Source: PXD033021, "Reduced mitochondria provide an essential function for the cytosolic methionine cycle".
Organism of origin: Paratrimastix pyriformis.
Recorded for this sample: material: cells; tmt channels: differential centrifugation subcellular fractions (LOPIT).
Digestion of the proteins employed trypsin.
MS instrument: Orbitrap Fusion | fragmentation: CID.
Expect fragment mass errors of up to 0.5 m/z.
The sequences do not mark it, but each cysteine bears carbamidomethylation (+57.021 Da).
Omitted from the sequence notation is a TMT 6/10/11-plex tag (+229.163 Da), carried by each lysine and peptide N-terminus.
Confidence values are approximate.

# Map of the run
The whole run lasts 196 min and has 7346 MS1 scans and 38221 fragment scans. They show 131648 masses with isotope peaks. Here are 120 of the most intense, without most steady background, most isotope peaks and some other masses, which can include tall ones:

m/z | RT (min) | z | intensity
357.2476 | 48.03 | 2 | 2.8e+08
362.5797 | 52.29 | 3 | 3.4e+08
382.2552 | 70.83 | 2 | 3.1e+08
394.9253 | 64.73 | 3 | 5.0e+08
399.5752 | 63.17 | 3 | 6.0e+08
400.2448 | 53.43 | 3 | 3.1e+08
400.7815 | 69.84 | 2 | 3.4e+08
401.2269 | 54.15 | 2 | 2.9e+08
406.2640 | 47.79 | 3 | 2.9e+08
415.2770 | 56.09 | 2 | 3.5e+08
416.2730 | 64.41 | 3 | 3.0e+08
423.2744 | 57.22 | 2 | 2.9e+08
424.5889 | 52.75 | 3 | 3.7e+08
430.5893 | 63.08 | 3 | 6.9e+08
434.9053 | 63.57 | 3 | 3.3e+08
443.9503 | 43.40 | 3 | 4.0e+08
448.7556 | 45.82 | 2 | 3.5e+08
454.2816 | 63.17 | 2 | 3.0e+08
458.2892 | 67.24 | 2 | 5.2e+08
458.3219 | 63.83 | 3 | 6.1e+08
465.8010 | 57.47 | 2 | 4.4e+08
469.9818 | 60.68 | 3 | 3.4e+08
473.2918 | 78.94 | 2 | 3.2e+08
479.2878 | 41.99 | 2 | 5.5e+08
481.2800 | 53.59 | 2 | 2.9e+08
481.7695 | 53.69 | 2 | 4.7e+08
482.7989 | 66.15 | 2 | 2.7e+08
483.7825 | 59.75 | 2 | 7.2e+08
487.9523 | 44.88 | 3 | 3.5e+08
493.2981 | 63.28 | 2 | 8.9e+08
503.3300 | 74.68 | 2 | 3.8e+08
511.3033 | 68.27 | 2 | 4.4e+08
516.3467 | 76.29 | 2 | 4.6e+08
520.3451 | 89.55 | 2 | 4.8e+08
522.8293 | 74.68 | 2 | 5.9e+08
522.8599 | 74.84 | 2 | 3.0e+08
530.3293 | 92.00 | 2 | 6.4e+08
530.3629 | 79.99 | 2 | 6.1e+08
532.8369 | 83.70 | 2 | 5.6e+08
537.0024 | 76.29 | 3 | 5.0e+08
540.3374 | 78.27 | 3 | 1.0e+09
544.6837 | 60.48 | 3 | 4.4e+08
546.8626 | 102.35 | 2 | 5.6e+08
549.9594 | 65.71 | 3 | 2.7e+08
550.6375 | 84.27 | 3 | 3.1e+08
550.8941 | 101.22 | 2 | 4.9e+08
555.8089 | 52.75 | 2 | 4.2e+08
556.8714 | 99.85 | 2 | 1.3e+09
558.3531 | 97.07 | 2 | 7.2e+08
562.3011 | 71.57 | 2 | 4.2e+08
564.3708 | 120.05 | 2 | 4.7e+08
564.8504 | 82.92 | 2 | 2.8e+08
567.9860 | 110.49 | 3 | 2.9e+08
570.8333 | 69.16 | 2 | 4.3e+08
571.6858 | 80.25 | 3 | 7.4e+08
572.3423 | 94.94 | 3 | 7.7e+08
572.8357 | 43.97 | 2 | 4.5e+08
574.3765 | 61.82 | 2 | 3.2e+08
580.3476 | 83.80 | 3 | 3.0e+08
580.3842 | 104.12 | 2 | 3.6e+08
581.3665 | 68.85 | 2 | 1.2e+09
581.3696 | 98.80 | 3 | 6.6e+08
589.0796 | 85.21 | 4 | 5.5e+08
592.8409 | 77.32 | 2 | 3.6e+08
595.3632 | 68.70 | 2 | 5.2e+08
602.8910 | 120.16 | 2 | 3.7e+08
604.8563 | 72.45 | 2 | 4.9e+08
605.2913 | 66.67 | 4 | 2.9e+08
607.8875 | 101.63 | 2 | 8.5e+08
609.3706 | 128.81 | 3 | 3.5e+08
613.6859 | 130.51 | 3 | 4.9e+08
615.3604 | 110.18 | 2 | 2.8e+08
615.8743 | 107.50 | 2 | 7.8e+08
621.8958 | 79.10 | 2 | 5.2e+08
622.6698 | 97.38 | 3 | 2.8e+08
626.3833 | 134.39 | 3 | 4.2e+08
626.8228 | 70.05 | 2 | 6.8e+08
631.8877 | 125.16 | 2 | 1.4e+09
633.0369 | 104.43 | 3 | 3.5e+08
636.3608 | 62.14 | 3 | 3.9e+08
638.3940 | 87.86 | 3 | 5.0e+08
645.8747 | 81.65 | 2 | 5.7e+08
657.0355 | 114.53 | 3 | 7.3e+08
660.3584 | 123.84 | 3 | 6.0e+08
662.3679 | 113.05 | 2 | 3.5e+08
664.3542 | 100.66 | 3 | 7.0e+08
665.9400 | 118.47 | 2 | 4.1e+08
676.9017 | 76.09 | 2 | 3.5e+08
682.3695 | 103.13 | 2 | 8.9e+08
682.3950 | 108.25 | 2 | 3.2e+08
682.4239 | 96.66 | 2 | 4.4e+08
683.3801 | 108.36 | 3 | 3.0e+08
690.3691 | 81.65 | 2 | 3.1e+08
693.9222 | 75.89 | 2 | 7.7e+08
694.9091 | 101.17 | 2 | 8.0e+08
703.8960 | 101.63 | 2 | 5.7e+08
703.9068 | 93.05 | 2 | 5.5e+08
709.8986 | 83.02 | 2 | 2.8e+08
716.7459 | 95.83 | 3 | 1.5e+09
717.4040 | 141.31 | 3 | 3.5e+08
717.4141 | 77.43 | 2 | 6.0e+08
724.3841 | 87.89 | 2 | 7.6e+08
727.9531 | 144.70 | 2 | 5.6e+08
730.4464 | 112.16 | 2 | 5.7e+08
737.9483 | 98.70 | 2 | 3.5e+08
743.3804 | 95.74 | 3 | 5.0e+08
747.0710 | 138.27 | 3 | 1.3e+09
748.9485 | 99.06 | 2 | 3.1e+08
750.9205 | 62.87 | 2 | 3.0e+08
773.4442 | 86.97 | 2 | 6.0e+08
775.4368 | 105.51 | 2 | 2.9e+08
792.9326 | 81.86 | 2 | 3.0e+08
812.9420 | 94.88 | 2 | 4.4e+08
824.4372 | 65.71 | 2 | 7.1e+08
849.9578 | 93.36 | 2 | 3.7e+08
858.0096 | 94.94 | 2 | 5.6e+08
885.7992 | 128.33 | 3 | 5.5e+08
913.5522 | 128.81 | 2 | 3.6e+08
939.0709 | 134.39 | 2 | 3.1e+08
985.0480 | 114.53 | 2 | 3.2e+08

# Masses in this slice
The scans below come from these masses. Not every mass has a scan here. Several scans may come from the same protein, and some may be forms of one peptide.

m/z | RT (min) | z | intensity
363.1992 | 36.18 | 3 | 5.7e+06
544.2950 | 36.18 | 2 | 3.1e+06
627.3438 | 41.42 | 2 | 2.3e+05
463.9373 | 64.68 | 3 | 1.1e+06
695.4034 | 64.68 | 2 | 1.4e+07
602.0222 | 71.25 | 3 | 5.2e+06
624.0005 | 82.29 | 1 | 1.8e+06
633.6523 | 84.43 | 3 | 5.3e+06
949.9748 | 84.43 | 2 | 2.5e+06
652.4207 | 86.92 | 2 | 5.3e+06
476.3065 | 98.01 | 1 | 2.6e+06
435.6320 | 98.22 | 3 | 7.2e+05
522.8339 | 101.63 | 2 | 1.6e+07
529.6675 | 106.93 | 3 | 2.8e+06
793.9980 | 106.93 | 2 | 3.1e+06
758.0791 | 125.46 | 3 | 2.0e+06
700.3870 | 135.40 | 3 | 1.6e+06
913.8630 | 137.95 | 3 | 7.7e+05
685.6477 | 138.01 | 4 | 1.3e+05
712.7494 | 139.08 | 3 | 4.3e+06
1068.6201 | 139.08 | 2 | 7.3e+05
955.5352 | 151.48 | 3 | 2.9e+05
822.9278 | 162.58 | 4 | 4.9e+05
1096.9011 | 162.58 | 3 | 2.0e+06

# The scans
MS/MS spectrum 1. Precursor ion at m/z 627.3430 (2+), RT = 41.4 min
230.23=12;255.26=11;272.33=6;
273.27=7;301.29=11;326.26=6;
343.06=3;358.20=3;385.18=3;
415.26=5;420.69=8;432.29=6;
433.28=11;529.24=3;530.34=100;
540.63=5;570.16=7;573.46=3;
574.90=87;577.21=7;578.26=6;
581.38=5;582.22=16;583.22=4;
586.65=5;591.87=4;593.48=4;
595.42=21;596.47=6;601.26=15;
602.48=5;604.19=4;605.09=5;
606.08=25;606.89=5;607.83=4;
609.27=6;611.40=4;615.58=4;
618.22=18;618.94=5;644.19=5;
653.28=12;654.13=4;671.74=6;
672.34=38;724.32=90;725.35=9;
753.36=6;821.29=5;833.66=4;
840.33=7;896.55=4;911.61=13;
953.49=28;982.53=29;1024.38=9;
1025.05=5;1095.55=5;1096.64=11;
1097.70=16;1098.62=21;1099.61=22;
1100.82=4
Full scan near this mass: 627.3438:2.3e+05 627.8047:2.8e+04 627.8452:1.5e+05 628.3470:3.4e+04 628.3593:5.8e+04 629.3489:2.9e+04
Sequence: AGGDAAPAAAPR
Estimated confidence: 0.99
Fragment matches: 272.33 (y2+ +PR) | 343.06 (y3+ +A) | 582.22 (y6+ +PAA) | 653.28 (y7+ +A) | 724.32 (y8+ +A) | 896.55 (y10+ +GD) | 953.49 (y11+ +G) | 301.29 (b1+ +A) | 358.20 (b2+ +G) | 415.26 (b3+ +G) | 530.34 (b4+ +D) | 601.26 (b5+ +A) | 672.34 (b6+ +A) | 840.33 (b8+ +PA) | 911.61 (b9+ +A) | 982.53 (b10+ +A) | 255.26 (y2-NH3+) | 326.26 (y3-NH3+) | 273.27 (a1+) | 573.46 (a5+) | 618.22 (prec-H2O++) | 654.13 (y7+ M+1) | 725.35 (y8+ M+1)

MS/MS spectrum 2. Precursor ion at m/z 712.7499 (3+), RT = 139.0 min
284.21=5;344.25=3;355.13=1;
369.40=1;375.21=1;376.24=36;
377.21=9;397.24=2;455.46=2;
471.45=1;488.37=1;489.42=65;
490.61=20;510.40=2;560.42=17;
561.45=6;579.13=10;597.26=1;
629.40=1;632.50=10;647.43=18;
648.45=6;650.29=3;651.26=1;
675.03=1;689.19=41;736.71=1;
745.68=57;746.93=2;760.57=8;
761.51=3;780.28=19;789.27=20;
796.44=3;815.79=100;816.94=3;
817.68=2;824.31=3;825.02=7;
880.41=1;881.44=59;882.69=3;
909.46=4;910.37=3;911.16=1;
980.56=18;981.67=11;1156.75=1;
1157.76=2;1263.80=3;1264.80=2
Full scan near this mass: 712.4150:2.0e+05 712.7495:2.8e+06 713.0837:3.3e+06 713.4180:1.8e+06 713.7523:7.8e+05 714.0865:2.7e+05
Sequence: NPPEEIAPADIISAIK
Estimated confidence: 0.99
Fragment matches: 376.24 (y1+ +K) | 489.42 (y2+ +I) | 560.42 (y3+ +A) | 647.43 (y4+ +S) | 760.57 (y5+ +I) | 1156.75 (y9+) | 579.13 (y9++) | 344.25 (b1+ +N) | 796.44 (b5+) | 909.46 (b6+ +I) | 980.56 (b7+ +A) | 1263.80 (b10+ +PAD) | 632.50 (b10++) | 689.19 (b11++ +I) | 745.68 (b12++ +I) | 789.27 (b13++ +S) | 881.44 (b15++ +AI) | 650.29 (b4-NH3+) | 815.79 (b14-H2O++) | 377.21 (y1+ M+1) | 490.61 (y2+ M+1) | 561.45 (y3+ M+1) | 648.45 (y4+ M+1) | 651.26 (b4-NH3+ M+1) | 761.51 (y5+ M+1) | 910.37 (b6+ M+1) | 981.67 (b7+ M+1) | 1264.80 (b10+ M+1)

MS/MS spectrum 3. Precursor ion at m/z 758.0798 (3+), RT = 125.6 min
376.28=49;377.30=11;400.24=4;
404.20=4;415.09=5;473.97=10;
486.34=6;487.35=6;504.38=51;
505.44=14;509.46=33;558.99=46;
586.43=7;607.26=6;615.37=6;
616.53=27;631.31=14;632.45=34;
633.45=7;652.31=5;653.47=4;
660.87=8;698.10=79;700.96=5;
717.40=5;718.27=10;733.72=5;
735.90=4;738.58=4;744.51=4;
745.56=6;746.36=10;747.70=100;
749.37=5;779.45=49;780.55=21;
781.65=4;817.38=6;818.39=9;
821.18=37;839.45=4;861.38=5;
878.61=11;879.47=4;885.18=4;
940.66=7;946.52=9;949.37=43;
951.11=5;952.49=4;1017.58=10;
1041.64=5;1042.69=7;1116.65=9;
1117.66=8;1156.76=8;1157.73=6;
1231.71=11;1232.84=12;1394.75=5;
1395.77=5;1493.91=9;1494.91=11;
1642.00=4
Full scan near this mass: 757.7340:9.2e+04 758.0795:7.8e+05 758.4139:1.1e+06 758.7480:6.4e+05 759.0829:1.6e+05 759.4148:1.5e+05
Sequence: SGTGVSVEAVDYVFQQK
Estimated confidence: 0.99
Fragment matches: 376.28 (y1+ +K) | 504.38 (y2+ +Q) | 632.45 (y3+ +Q) | 779.45 (y4+ +F) | 878.61 (y5+ +V) | 1041.64 (y6+ +Y) | 1156.76 (y7+ +D) | 1642.00 (y12+) | 631.31 (b5+) | 817.38 (b7+ +SV) | 946.52 (b8+ +E) | 473.97 (b8++) | 1017.58 (b9+ +A) | 509.46 (b9++) | 1116.65 (b10+ +V) | 558.99 (b10++) | 1231.71 (b11+ +D) | 616.53 (b11++) | 1394.75 (b12+ +Y) | 698.10 (b12++) | 1493.91 (b13+ +V) | 747.70 (b13++) | 821.18 (b14++ +F) | 885.18 (b15++ +Q) | 949.37 (b16++ +Q) | 486.34 (y2-H2O+) | 487.35 (y2-NH3+) | 615.37 (y3-NH3+) | 738.58 (b13-H2O++) | 377.30 (y1+ M+1) | 505.44 (y2+ M+1) | 633.45 (y3+ M+1) | 780.55 (y4+ M+1) | 879.47 (y5+ M+1) | 1157.73 (y7+ M+1)

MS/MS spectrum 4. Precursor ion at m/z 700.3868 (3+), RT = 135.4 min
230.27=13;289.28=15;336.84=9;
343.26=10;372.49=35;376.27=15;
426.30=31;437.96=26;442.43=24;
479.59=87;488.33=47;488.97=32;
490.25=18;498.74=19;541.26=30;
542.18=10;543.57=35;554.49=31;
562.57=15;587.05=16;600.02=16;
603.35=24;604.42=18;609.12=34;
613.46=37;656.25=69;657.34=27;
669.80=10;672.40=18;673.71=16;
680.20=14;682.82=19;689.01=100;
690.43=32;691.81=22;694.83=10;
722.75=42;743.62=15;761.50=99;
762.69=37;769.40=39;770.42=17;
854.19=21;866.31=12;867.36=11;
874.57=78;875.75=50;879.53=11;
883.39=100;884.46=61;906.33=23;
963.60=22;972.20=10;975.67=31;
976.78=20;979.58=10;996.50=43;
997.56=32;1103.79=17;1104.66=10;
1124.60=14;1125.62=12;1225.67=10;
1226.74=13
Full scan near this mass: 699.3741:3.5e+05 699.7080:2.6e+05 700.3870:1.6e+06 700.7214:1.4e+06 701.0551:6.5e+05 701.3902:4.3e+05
Sequence: IFISALTQLNLDDHNR
Estimated confidence: 0.99
Fragment matches: 289.28 (y2+ +NR) | 426.30 (y3+ +H) | 541.26 (y4+ +D) | 656.25 (y5+ +D) | 769.40 (y6+ +L) | 883.39 (y7+ +N) | 442.43 (y7++) | 996.50 (y8+ +L) | 498.74 (y8++) | 1124.60 (y9+ +Q) | 1225.67 (y10+ +T) | 613.46 (y10++) | 669.80 (y11++ +L) | 343.26 (b1+ +I) | 603.35 (b3+ +FI) | 690.43 (b4+ +S) | 761.50 (b5+ +A) | 874.57 (b6+ +L) | 437.96 (b6++) | 975.67 (b7+ +T) | 1103.79 (b8+ +Q) | 609.12 (b9++ +L) | 722.75 (b11++ +NL) | 906.33 (b14++ +DDH) | 672.40 (b4-H2O+) | 543.57 (b8-H2O++) | 600.02 (b9-H2O++) | 542.18 (y4+ M+1) | 657.34 (y5+ M+1) | 762.69 (b5+ M+1) | 770.42 (y6+ M+1) | 875.75 (b6+ M+1) | 884.46 (y7+ M+1) | 976.78 (b7+ M+1) | 997.56 (y8+ M+1) | 1104.66 (b8+ M+1) | 1125.62 (y9+ M+1)

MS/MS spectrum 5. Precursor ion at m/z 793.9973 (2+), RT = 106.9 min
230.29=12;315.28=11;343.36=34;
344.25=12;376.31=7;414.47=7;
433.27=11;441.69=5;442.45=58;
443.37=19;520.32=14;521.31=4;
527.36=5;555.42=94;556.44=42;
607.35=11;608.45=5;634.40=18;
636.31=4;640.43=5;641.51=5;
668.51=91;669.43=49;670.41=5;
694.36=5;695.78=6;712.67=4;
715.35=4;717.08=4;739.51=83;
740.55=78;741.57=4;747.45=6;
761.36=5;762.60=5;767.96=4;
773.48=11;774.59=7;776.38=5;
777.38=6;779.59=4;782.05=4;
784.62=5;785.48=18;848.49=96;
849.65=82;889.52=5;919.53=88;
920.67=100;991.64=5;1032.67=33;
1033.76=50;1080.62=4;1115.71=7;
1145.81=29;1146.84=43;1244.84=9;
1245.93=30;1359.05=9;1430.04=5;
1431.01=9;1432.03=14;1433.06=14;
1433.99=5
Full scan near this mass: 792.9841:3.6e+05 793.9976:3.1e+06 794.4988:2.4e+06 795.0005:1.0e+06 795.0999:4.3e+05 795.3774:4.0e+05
Sequence: LVLIAGPSSSGK
Estimated confidence: 0.99
Fragment matches: 376.31 (y1+ +K) | 433.27 (y2+ +G) | 520.32 (y3+ +S) | 607.35 (y4+ +S) | 694.36 (y5+ +S) | 848.49 (y7+ +GP) | 919.53 (y8+ +A) | 1032.67 (y9+ +I) | 1145.81 (y10+ +L) | 1244.84 (y11+ +V) | 343.36 (b1+ +L) | 442.45 (b2+ +V) | 555.42 (b3+ +L) | 668.51 (b4+ +I) | 739.51 (b5+ +A) | 773.48 (y6-H2O+) | 779.59 (b6-NH3+) | 315.28 (a1+) | 414.47 (a2+) | 527.36 (a3+) | 640.43 (a4+) | 443.37 (b2+ M+1) | 521.31 (y3+ M+1) | 556.44 (b3+ M+1) | 608.45 (y4+ M+1) | 669.43 (b4+ M+1)

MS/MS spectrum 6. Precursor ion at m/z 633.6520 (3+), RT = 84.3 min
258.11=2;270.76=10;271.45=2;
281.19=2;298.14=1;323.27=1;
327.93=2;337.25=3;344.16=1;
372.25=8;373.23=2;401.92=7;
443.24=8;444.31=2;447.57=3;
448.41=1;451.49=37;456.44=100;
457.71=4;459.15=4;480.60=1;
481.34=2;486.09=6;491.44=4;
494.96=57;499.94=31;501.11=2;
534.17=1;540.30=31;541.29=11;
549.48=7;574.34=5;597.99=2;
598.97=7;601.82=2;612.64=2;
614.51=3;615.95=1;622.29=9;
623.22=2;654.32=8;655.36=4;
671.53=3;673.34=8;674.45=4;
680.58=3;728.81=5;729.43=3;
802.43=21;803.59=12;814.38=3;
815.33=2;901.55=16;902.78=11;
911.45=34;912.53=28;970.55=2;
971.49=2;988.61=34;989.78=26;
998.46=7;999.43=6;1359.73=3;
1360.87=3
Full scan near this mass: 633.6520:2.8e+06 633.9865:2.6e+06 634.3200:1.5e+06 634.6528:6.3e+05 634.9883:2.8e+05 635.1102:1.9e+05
Sequence: LCAVEVSPCNPPGNR
Estimated confidence: 0.99
Fragment matches: 443.24 (y4+) | 540.30 (y5+ +P) | 270.76 (y5++) | 654.32 (y6+ +N) | 814.38 (y7+ +C) | 911.45 (y8+ +P) | 456.44 (y8++) | 998.46 (y9+ +S) | 499.94 (y9++) | 549.48 (y10++ +V) | 574.34 (b3+ +LCA) | 673.34 (b4+ +V) | 802.43 (b5+ +E) | 901.55 (b6+ +V) | 451.49 (b6++) | 988.61 (b7+ +S) | 494.96 (b7++) | 1359.73 (b10+ +PCN) | 680.58 (b10++) | 728.81 (b11++ +P) | 970.55 (b7-H2O+) | 671.53 (b10-H2O++) | 444.31 (y4+ M+1) | 541.29 (y5+ M+1) | 674.45 (b4+ M+1) | 803.59 (b5+ M+1) | 815.33 (y7+ M+1) | 989.78 (b7+ M+1) | 1360.87 (b10+ M+1)

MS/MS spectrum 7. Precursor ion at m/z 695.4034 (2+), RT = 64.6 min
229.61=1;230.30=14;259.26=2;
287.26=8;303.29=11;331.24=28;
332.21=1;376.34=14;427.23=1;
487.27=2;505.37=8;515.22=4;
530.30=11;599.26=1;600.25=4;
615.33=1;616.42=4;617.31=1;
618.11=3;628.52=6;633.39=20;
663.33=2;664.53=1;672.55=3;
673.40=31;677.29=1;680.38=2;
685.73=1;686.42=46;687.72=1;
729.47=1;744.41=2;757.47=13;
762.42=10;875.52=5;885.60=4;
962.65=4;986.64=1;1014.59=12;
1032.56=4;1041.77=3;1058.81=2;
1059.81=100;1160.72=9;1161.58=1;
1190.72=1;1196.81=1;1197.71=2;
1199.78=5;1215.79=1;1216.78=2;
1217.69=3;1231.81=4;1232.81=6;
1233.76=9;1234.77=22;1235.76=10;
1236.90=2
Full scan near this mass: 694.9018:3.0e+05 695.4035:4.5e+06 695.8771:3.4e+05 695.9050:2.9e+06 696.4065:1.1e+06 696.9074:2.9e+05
Sequence: TPSLEQEK
Estimated confidence: 0.99
Fragment matches: 376.34 (y1+ +K) | 505.37 (y2+ +E) | 633.39 (y3+ +Q) | 762.42 (y4+ +E) | 875.52 (y5+ +L) | 962.65 (y6+ +S) | 1059.81 (y7+ +P) | 530.30 (y7++) | 331.24 (b1+ +T) | 515.22 (b3+ +PS) | 628.52 (b4+ +L) | 757.47 (b5+ +E) | 885.60 (b6+ +Q) | 1014.59 (b7+ +E) | 616.42 (y3-NH3+) | 1041.77 (y7-H2O+) | 303.29 (a1+) | 686.42 (prec-H2O++) | 617.31 (y3-NH3+ M+1)

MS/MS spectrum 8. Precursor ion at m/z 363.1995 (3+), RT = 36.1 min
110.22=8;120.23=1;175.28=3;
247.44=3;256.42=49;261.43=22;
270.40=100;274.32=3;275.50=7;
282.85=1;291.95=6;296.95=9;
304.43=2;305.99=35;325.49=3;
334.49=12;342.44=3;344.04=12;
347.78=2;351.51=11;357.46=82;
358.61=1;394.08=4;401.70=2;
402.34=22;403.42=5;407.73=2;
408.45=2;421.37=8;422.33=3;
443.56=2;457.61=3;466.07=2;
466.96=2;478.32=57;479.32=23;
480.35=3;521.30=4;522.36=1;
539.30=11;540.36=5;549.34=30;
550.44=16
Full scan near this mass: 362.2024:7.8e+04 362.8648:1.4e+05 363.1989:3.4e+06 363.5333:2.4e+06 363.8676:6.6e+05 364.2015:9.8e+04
Sequence: GDHAGFVR
Estimated confidence: 0.99
Fragment matches: 175.28 (y1+ +R) | 274.32 (y2+ +V) | 421.37 (y3+ +F) | 478.32 (y4+ +G) | 549.34 (y5+ +A) | 344.04 (y6++ +H) | 402.34 (b2+ +GD) | 539.30 (b3+ +H) | 270.40 (b3++) | 305.99 (b4++ +A) | 334.49 (b5++ +G) | 407.73 (b6++ +F) | 521.30 (b3-H2O+) | 296.95 (b4-H2O++) | 357.46 (prec-H2O+++) | 110.22 (imm(H)) | 403.42 (b2+ M+1) | 422.33 (y3+ M+1) | 479.32 (y4+ M+1) | 522.36 (b3-H2O+ M+1) | 540.36 (b3+ M+1)

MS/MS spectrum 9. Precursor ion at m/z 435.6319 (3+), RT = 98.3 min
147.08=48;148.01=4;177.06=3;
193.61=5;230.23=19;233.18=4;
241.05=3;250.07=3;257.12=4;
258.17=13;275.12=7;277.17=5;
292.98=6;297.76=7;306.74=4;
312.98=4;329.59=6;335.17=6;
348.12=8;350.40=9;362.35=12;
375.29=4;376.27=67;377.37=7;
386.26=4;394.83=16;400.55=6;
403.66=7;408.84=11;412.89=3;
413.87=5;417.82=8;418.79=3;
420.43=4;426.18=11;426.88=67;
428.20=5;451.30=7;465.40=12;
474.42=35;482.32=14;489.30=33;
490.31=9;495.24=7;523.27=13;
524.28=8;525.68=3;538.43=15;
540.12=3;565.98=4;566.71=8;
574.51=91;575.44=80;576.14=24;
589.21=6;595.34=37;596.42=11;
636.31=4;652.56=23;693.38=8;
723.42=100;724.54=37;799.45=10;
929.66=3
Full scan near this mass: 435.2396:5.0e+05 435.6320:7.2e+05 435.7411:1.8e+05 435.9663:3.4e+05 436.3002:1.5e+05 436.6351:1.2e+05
Sequence: RLLGFLK
Estimated confidence: 0.99
Fragment matches: 376.27 (y1+ +K) | 489.30 (y2+ +L) | 636.31 (y3+ +F) | 693.38 (y4+ +G) | 386.26 (b1+ +R) | 306.74 (b3++ +LL) | 408.84 (b5++ +GF) | 929.66 (b6+ +L) | 465.40 (b6++) | 482.32 (b2-NH3+) | 595.34 (b3-NH3+) | 377.37 (y1+ M+1) | 490.31 (y2+ M+1) | 596.42 (b3-NH3+ M+1)

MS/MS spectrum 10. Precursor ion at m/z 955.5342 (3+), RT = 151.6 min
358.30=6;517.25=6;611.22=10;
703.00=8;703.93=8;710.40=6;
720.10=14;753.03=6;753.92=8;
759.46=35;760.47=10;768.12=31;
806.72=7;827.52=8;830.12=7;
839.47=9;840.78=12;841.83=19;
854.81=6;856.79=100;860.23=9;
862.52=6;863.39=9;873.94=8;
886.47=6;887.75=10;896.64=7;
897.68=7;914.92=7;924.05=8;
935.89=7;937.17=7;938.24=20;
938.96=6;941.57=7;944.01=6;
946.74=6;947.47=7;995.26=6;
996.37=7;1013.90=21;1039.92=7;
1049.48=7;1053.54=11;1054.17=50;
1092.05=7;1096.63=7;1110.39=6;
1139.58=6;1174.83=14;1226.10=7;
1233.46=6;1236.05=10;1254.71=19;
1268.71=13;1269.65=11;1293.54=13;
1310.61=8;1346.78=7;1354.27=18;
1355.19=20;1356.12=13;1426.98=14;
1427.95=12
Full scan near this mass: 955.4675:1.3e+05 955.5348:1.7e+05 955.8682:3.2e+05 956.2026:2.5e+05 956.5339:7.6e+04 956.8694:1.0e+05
Sequence: QGPVVEGLSWRPIASLADLEQTLR
Estimated confidence: 0.98
Fragment matches: 517.25 (y4+) | 759.46 (y6+ +LE) | 1426.98 (y13+) | 1013.90 (y18++) | 358.30 (b1+ +Q) | 611.22 (b4+ +GPV) | 710.40 (b5+ +V) | 839.47 (b6+ +E) | 896.64 (b7+ +G) | 1096.63 (b9+ +LS) | 720.10 (b11++ +WR) | 768.12 (b12++ +P) | 996.37 (b17++) | 1053.54 (b18++ +D) | 1110.39 (b19++ +L) | 1174.83 (b20++ +E) | 760.47 (y6+ M+1) | 1427.95 (y13+ M+1)

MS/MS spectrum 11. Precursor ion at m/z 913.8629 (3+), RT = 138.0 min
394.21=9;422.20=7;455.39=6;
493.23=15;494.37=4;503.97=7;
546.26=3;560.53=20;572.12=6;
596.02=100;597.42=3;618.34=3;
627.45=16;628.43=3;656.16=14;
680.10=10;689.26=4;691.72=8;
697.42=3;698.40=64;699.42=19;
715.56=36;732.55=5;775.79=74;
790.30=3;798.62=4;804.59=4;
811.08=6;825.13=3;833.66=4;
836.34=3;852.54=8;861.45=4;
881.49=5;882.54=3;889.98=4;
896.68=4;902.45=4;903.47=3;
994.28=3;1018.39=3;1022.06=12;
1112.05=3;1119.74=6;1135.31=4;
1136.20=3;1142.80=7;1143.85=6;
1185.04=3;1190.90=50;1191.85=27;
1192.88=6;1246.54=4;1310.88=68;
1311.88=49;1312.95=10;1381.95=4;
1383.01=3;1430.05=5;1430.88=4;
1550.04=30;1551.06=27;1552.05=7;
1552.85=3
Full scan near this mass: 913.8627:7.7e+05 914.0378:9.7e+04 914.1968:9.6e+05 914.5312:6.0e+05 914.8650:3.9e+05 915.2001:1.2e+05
Sequence: QLGVAPGGPLAPAAPAPALTAATATLGR
Estimated confidence: 0.90
Fragment matches: 618.34 (y6+) | 861.45 (y9+ +TAA) | 1142.80 (y12+ +PAL) | 572.12 (y12++) | 1310.88 (y14+ +PA) | 656.16 (y14++) | 1381.95 (y15+ +A) | 691.72 (y15++) | 1550.04 (y17+ +PA) | 775.79 (y17++) | 811.08 (y18++ +A) | 1022.06 (y23++) | 1135.31 (y26++ +GVA) | 627.45 (b4+) | 698.40 (b5+ +A) | 852.54 (b7+ +PG) | 1119.74 (b10+ +GPL) | 560.53 (b10++) | 1190.90 (b11+ +A) | 596.02 (b11++) | 680.10 (b13++ +PA) | 1430.05 (b14+ +A) | 715.56 (b14++) | 628.43 (b4+ M+1) | 699.42 (b5+ M+1) | 1143.85 (y12+ M+1) | 1311.88 (y14+ M+1) | 1383.01 (y15+ M+1) | 1430.88 (b14+ M+1) | 1551.06 (y17+ M+1)

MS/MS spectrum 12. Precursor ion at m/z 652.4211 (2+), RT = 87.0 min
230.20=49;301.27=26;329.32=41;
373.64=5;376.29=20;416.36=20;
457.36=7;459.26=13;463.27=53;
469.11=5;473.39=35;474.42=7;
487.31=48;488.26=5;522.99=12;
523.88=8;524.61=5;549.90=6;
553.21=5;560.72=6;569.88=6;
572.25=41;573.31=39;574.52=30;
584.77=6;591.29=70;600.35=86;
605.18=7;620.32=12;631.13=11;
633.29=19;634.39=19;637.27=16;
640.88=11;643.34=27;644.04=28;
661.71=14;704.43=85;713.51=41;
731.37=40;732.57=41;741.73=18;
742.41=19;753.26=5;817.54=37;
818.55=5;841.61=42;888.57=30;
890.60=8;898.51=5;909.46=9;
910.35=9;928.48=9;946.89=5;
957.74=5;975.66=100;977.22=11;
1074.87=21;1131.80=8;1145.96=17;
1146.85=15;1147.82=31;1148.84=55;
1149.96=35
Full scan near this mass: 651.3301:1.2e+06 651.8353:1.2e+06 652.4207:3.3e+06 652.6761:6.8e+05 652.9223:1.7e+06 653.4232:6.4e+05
Sequence: VSAIIQSK
Estimated confidence: 0.99
Fragment matches: 376.29 (y1+ +K) | 463.27 (y2+ +S) | 591.29 (y3+ +Q) | 704.43 (y4+ +I) | 817.54 (y5+ +I) | 888.57 (y6+ +A) | 975.66 (y7+ +S) | 329.32 (b1+ +V) | 416.36 (b2+ +S) | 487.31 (b3+ +A) | 600.35 (b4+ +I) | 713.51 (b5+ +I) | 841.61 (b6+ +Q) | 928.48 (b7+ +S) | 957.74 (y7-H2O+) | 301.27 (a1+) | 459.26 (a3+) | 643.34 (prec-H2O++) | 488.26 (b3+ M+1) | 818.55 (y5+ M+1)

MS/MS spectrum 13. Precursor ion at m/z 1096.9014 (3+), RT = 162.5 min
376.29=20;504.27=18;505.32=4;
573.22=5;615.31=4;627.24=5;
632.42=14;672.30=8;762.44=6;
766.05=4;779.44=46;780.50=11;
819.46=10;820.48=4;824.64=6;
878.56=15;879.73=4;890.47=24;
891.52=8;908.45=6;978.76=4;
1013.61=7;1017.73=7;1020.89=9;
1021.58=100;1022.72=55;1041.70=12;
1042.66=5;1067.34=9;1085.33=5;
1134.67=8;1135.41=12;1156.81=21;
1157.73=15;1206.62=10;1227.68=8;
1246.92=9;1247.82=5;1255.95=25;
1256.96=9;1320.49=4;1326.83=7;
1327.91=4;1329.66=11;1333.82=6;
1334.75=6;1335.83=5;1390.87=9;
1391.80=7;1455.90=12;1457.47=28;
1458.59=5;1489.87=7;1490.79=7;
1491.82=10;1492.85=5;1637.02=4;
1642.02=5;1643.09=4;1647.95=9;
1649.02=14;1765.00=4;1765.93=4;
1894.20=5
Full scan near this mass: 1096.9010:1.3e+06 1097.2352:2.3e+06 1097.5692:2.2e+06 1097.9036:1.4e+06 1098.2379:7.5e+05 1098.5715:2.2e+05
Relative to scan 3, this peptide measures about 1016.46 Da heavier. Shared peaks include that scan's y1+, y2+, y3+, y4+, y5+, y6+, y7+ and y12+. Shifted by that mass, divided by the ion's charge: that scan's b5+ to 1647.95 (b14+ here), b9++ to 1017.73 (b18++ here), b10++ to 1067.34 (b19++ here), b16++ to 1457.47 (b25++ here).
Sequence: VEDVFAMPQSGTGVSVEAVDYVFQQK
Estimated confidence: 0.99
Fragment matches: 376.29 (y1+ +K) | 504.27 (y2+ +Q) | 632.42 (y3+ +Q) | 779.44 (y4+ +F) | 878.56 (y5+ +V) | 1041.70 (y6+ +Y) | 1156.81 (y7+ +D) | 1326.83 (y9+ +AV) | 1455.90 (y10+ +E) | 1642.02 (y12+ +SV) | 978.76 (y16++) | 1134.67 (y19++ +PQS) | 573.22 (b3+ +VED) | 672.30 (b4+ +V) | 819.46 (b5+ +F) | 890.47 (b6+ +A) | 1021.58 (b7+ +M) | 1333.82 (b10+ +PQS) | 1390.87 (b11+ +G) | 1491.82 (b12+ +T) | 1647.95 (b14+ +GV) | 824.64 (b14++) | 1017.73 (b18++) | 1067.34 (b19++ +V) | 1457.47 (b25++) | 762.44 (y4-NH3+) | 766.05 (b13-H2O++) | 908.45 (b16-H2O++) | 1246.92 (b22-H2O++ or b9+) | 1255.95 (b22++ or y8+) | 505.32 (y2+ M+1) | 780.50 (y4+ M+1) | 820.48 (b5+ M+1) | 879.73 (y5+ M+1) | 891.52 (b6+ M+1) | 1022.72 (b7+ M+1) | 1042.66 (y6+ M+1) | 1157.73 (y7+ M+1) | 1327.91 (y9+ M+1) | 1334.75 (b10+ M+1) | 1391.80 (b11+ M+1) | 1492.85 (b12+ M+1) | 1643.09 (y12+ M+1)

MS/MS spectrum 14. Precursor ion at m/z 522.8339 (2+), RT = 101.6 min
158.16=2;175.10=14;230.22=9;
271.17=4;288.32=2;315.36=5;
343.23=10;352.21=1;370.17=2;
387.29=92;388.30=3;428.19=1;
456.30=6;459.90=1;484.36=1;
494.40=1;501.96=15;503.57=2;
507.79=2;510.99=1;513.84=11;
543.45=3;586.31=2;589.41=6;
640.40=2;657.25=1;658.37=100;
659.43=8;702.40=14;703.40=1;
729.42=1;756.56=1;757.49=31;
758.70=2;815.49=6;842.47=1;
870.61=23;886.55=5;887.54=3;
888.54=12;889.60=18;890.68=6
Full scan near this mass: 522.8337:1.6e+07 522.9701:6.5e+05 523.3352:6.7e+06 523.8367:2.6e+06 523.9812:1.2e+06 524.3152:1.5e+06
Sequence: LLSDVIR
Estimated confidence: 0.99
Fragment matches: 175.10 (y1+ +R) | 288.32 (y2+ +I) | 387.29 (y3+ +V) | 589.41 (y5+ +SD) | 702.40 (y6+ +L) | 343.23 (b1+ +L) | 456.30 (b2+ +L) | 543.45 (b3+ +S) | 658.37 (b4+ +D) | 757.49 (b5+ +V) | 870.61 (b6+ +I) | 158.16 (y1-NH3+) | 271.17 (y2-NH3+) | 640.40 (b4-H2O+) | 315.36 (a1+) | 513.84 (prec-H2O++) | 388.30 (y3+ M+1) | 659.43 (b4+ M+1) | 703.40 (y6+ M+1)

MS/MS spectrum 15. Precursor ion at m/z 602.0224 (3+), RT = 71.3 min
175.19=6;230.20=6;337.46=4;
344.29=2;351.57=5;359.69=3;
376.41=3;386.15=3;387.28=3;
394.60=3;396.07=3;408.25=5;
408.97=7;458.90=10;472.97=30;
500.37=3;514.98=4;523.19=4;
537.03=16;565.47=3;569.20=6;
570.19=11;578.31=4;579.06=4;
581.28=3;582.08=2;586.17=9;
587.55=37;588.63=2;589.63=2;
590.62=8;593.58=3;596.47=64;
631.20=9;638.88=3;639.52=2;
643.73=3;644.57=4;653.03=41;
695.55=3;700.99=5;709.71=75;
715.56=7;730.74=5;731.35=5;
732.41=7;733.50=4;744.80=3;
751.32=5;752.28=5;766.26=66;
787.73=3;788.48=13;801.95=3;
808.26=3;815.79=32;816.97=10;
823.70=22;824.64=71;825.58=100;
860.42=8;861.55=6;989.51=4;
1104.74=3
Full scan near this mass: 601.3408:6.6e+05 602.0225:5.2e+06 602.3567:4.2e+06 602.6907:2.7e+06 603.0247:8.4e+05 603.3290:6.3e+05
Sequence: NKNEQTMLLVR
Estimated confidence: 0.99
Fragment matches: 175.19 (y1+ +R) | 500.37 (y4+ +LLV) | 631.20 (y5+ +M) | 732.41 (y6+ +T) | 860.42 (y7+ +Q) | 989.51 (y8+ +E) | 344.29 (b1+ +N) | 472.97 (b4++ +KNE) | 537.03 (b5++ +Q) | 587.55 (b6++ +T) | 653.03 (b7++ +M) | 709.71 (b8++ +L) | 766.26 (b9++ +L) | 815.79 (b10++ +V) | 733.50 (y6+ M+1)

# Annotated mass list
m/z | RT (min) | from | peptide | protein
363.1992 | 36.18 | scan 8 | GDHAGFVR | Glucose-6-phosphate 1-dehydrogenase (A0ABQ8UN60)
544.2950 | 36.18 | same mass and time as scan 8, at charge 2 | GDHAGFVR | Glucose-6-phosphate 1-dehydrogenase (A0ABQ8UN60)
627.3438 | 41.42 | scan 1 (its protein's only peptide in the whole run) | AGGDAAPAAAPR | Serine/threonine-protein phosphatase (A0ABQ8UQK4) (rests on one peptide)
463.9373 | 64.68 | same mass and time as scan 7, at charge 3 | TPSLEQEK | Glucose-6-phosphate 1-dehydrogenase (A0ABQ8UN60)
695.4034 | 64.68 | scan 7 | TPSLEQEK | Glucose-6-phosphate 1-dehydrogenase (A0ABQ8UN60)
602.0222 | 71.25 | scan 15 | NKNEQTMLLVR | Uridine kinase (A0ABQ8UFN3)
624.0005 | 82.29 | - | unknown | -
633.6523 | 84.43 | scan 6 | LCAVEVSPCNPPGNR | Glucose-6-phosphate 1-dehydrogenase (A0ABQ8UN60)
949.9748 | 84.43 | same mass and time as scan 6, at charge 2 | LCAVEVSPCNPPGNR | Glucose-6-phosphate 1-dehydrogenase (A0ABQ8UN60)
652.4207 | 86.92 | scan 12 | VSAIIQSK | G-patch domain protein (A0ABQ8UC12)
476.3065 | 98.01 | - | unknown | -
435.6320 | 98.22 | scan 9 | RLLGFLK | Uridine kinase (A0ABQ8UFN3)
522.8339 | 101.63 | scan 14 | LLSDVIR | Glucose-6-phosphate 1-dehydrogenase (A0ABQ8UN60)
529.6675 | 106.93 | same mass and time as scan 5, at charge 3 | LVLIAGPSSSGK | Uridine kinase (A0ABQ8UFN3)
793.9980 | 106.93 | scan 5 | LVLIAGPSSSGK | Uridine kinase (A0ABQ8UFN3)
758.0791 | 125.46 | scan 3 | SGTGVSVEAVDYVFQQK | 26S proteasome non-ATPase regulatory subunit 14 (A0ABQ8UG51)
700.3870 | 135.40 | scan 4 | IFISALTQLNLDDHNR | Uridine kinase (A0ABQ8UFN3)
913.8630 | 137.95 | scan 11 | QLGVAPGGPLAPAAPAPALTAATATLGR | G-patch domain protein (A0ABQ8UC12)
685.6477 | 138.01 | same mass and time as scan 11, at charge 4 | QLGVAPGGPLAPAAPAPALTAATATLGR | G-patch domain protein (A0ABQ8UC12)
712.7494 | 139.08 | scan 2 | NPPEEIAPADIISAIK | Serine/threonine-protein phosphatase 2A 55 kDa regulatory subunit B (A0ABQ8UQM3)
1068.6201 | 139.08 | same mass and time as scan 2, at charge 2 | NPPEEIAPADIISAIK | Serine/threonine-protein phosphatase 2A 55 kDa regulatory subunit B (A0ABQ8UQM3)
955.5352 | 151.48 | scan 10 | QGPVVEGLSWRPIASLADLEQTLR | G-patch domain protein (A0ABQ8UC12)
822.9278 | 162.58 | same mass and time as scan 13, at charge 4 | VEDVFAMPQSGTGVSVEAVDYVFQQK | 26S proteasome non-ATPase regulatory subunit 14 (A0ABQ8UG51)
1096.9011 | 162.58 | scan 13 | VEDVFAMPQSGTGVSVEAVDYVFQQK | 26S proteasome non-ATPase regulatory subunit 14 (A0ABQ8UG51)

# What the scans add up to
- Scans 3 and 13: 2 peptides of 26S proteasome non-ATPase regulatory subunit 14 (PAPYR_7164, A0ABQ8UG51). These scans cover residues 244-269 of its 488 residues.
- Scans 4, 5, 9 and 15: 4 peptides of Uridine kinase (PAPYR_9417, A0ABQ8UFN3). These scans cover residues 183-193, 318-329, 446-461 and 547-553 of its 615 residues.
- Scans 6, 7, 8 and 14: 4 peptides of Glucose-6-phosphate 1-dehydrogenase (PAPYR_3263, A0ABQ8UN60). These scans cover residues 609-616, 679-693 and 998-1012 of its 1077 residues.
- Scans 10, 11 and 12: 3 peptides of G-patch domain protein (PAPYR_7847, A0ABQ8UC12). These scans cover residues 161-184, 1005-1032 and 1724-1731 of its 2407 residues.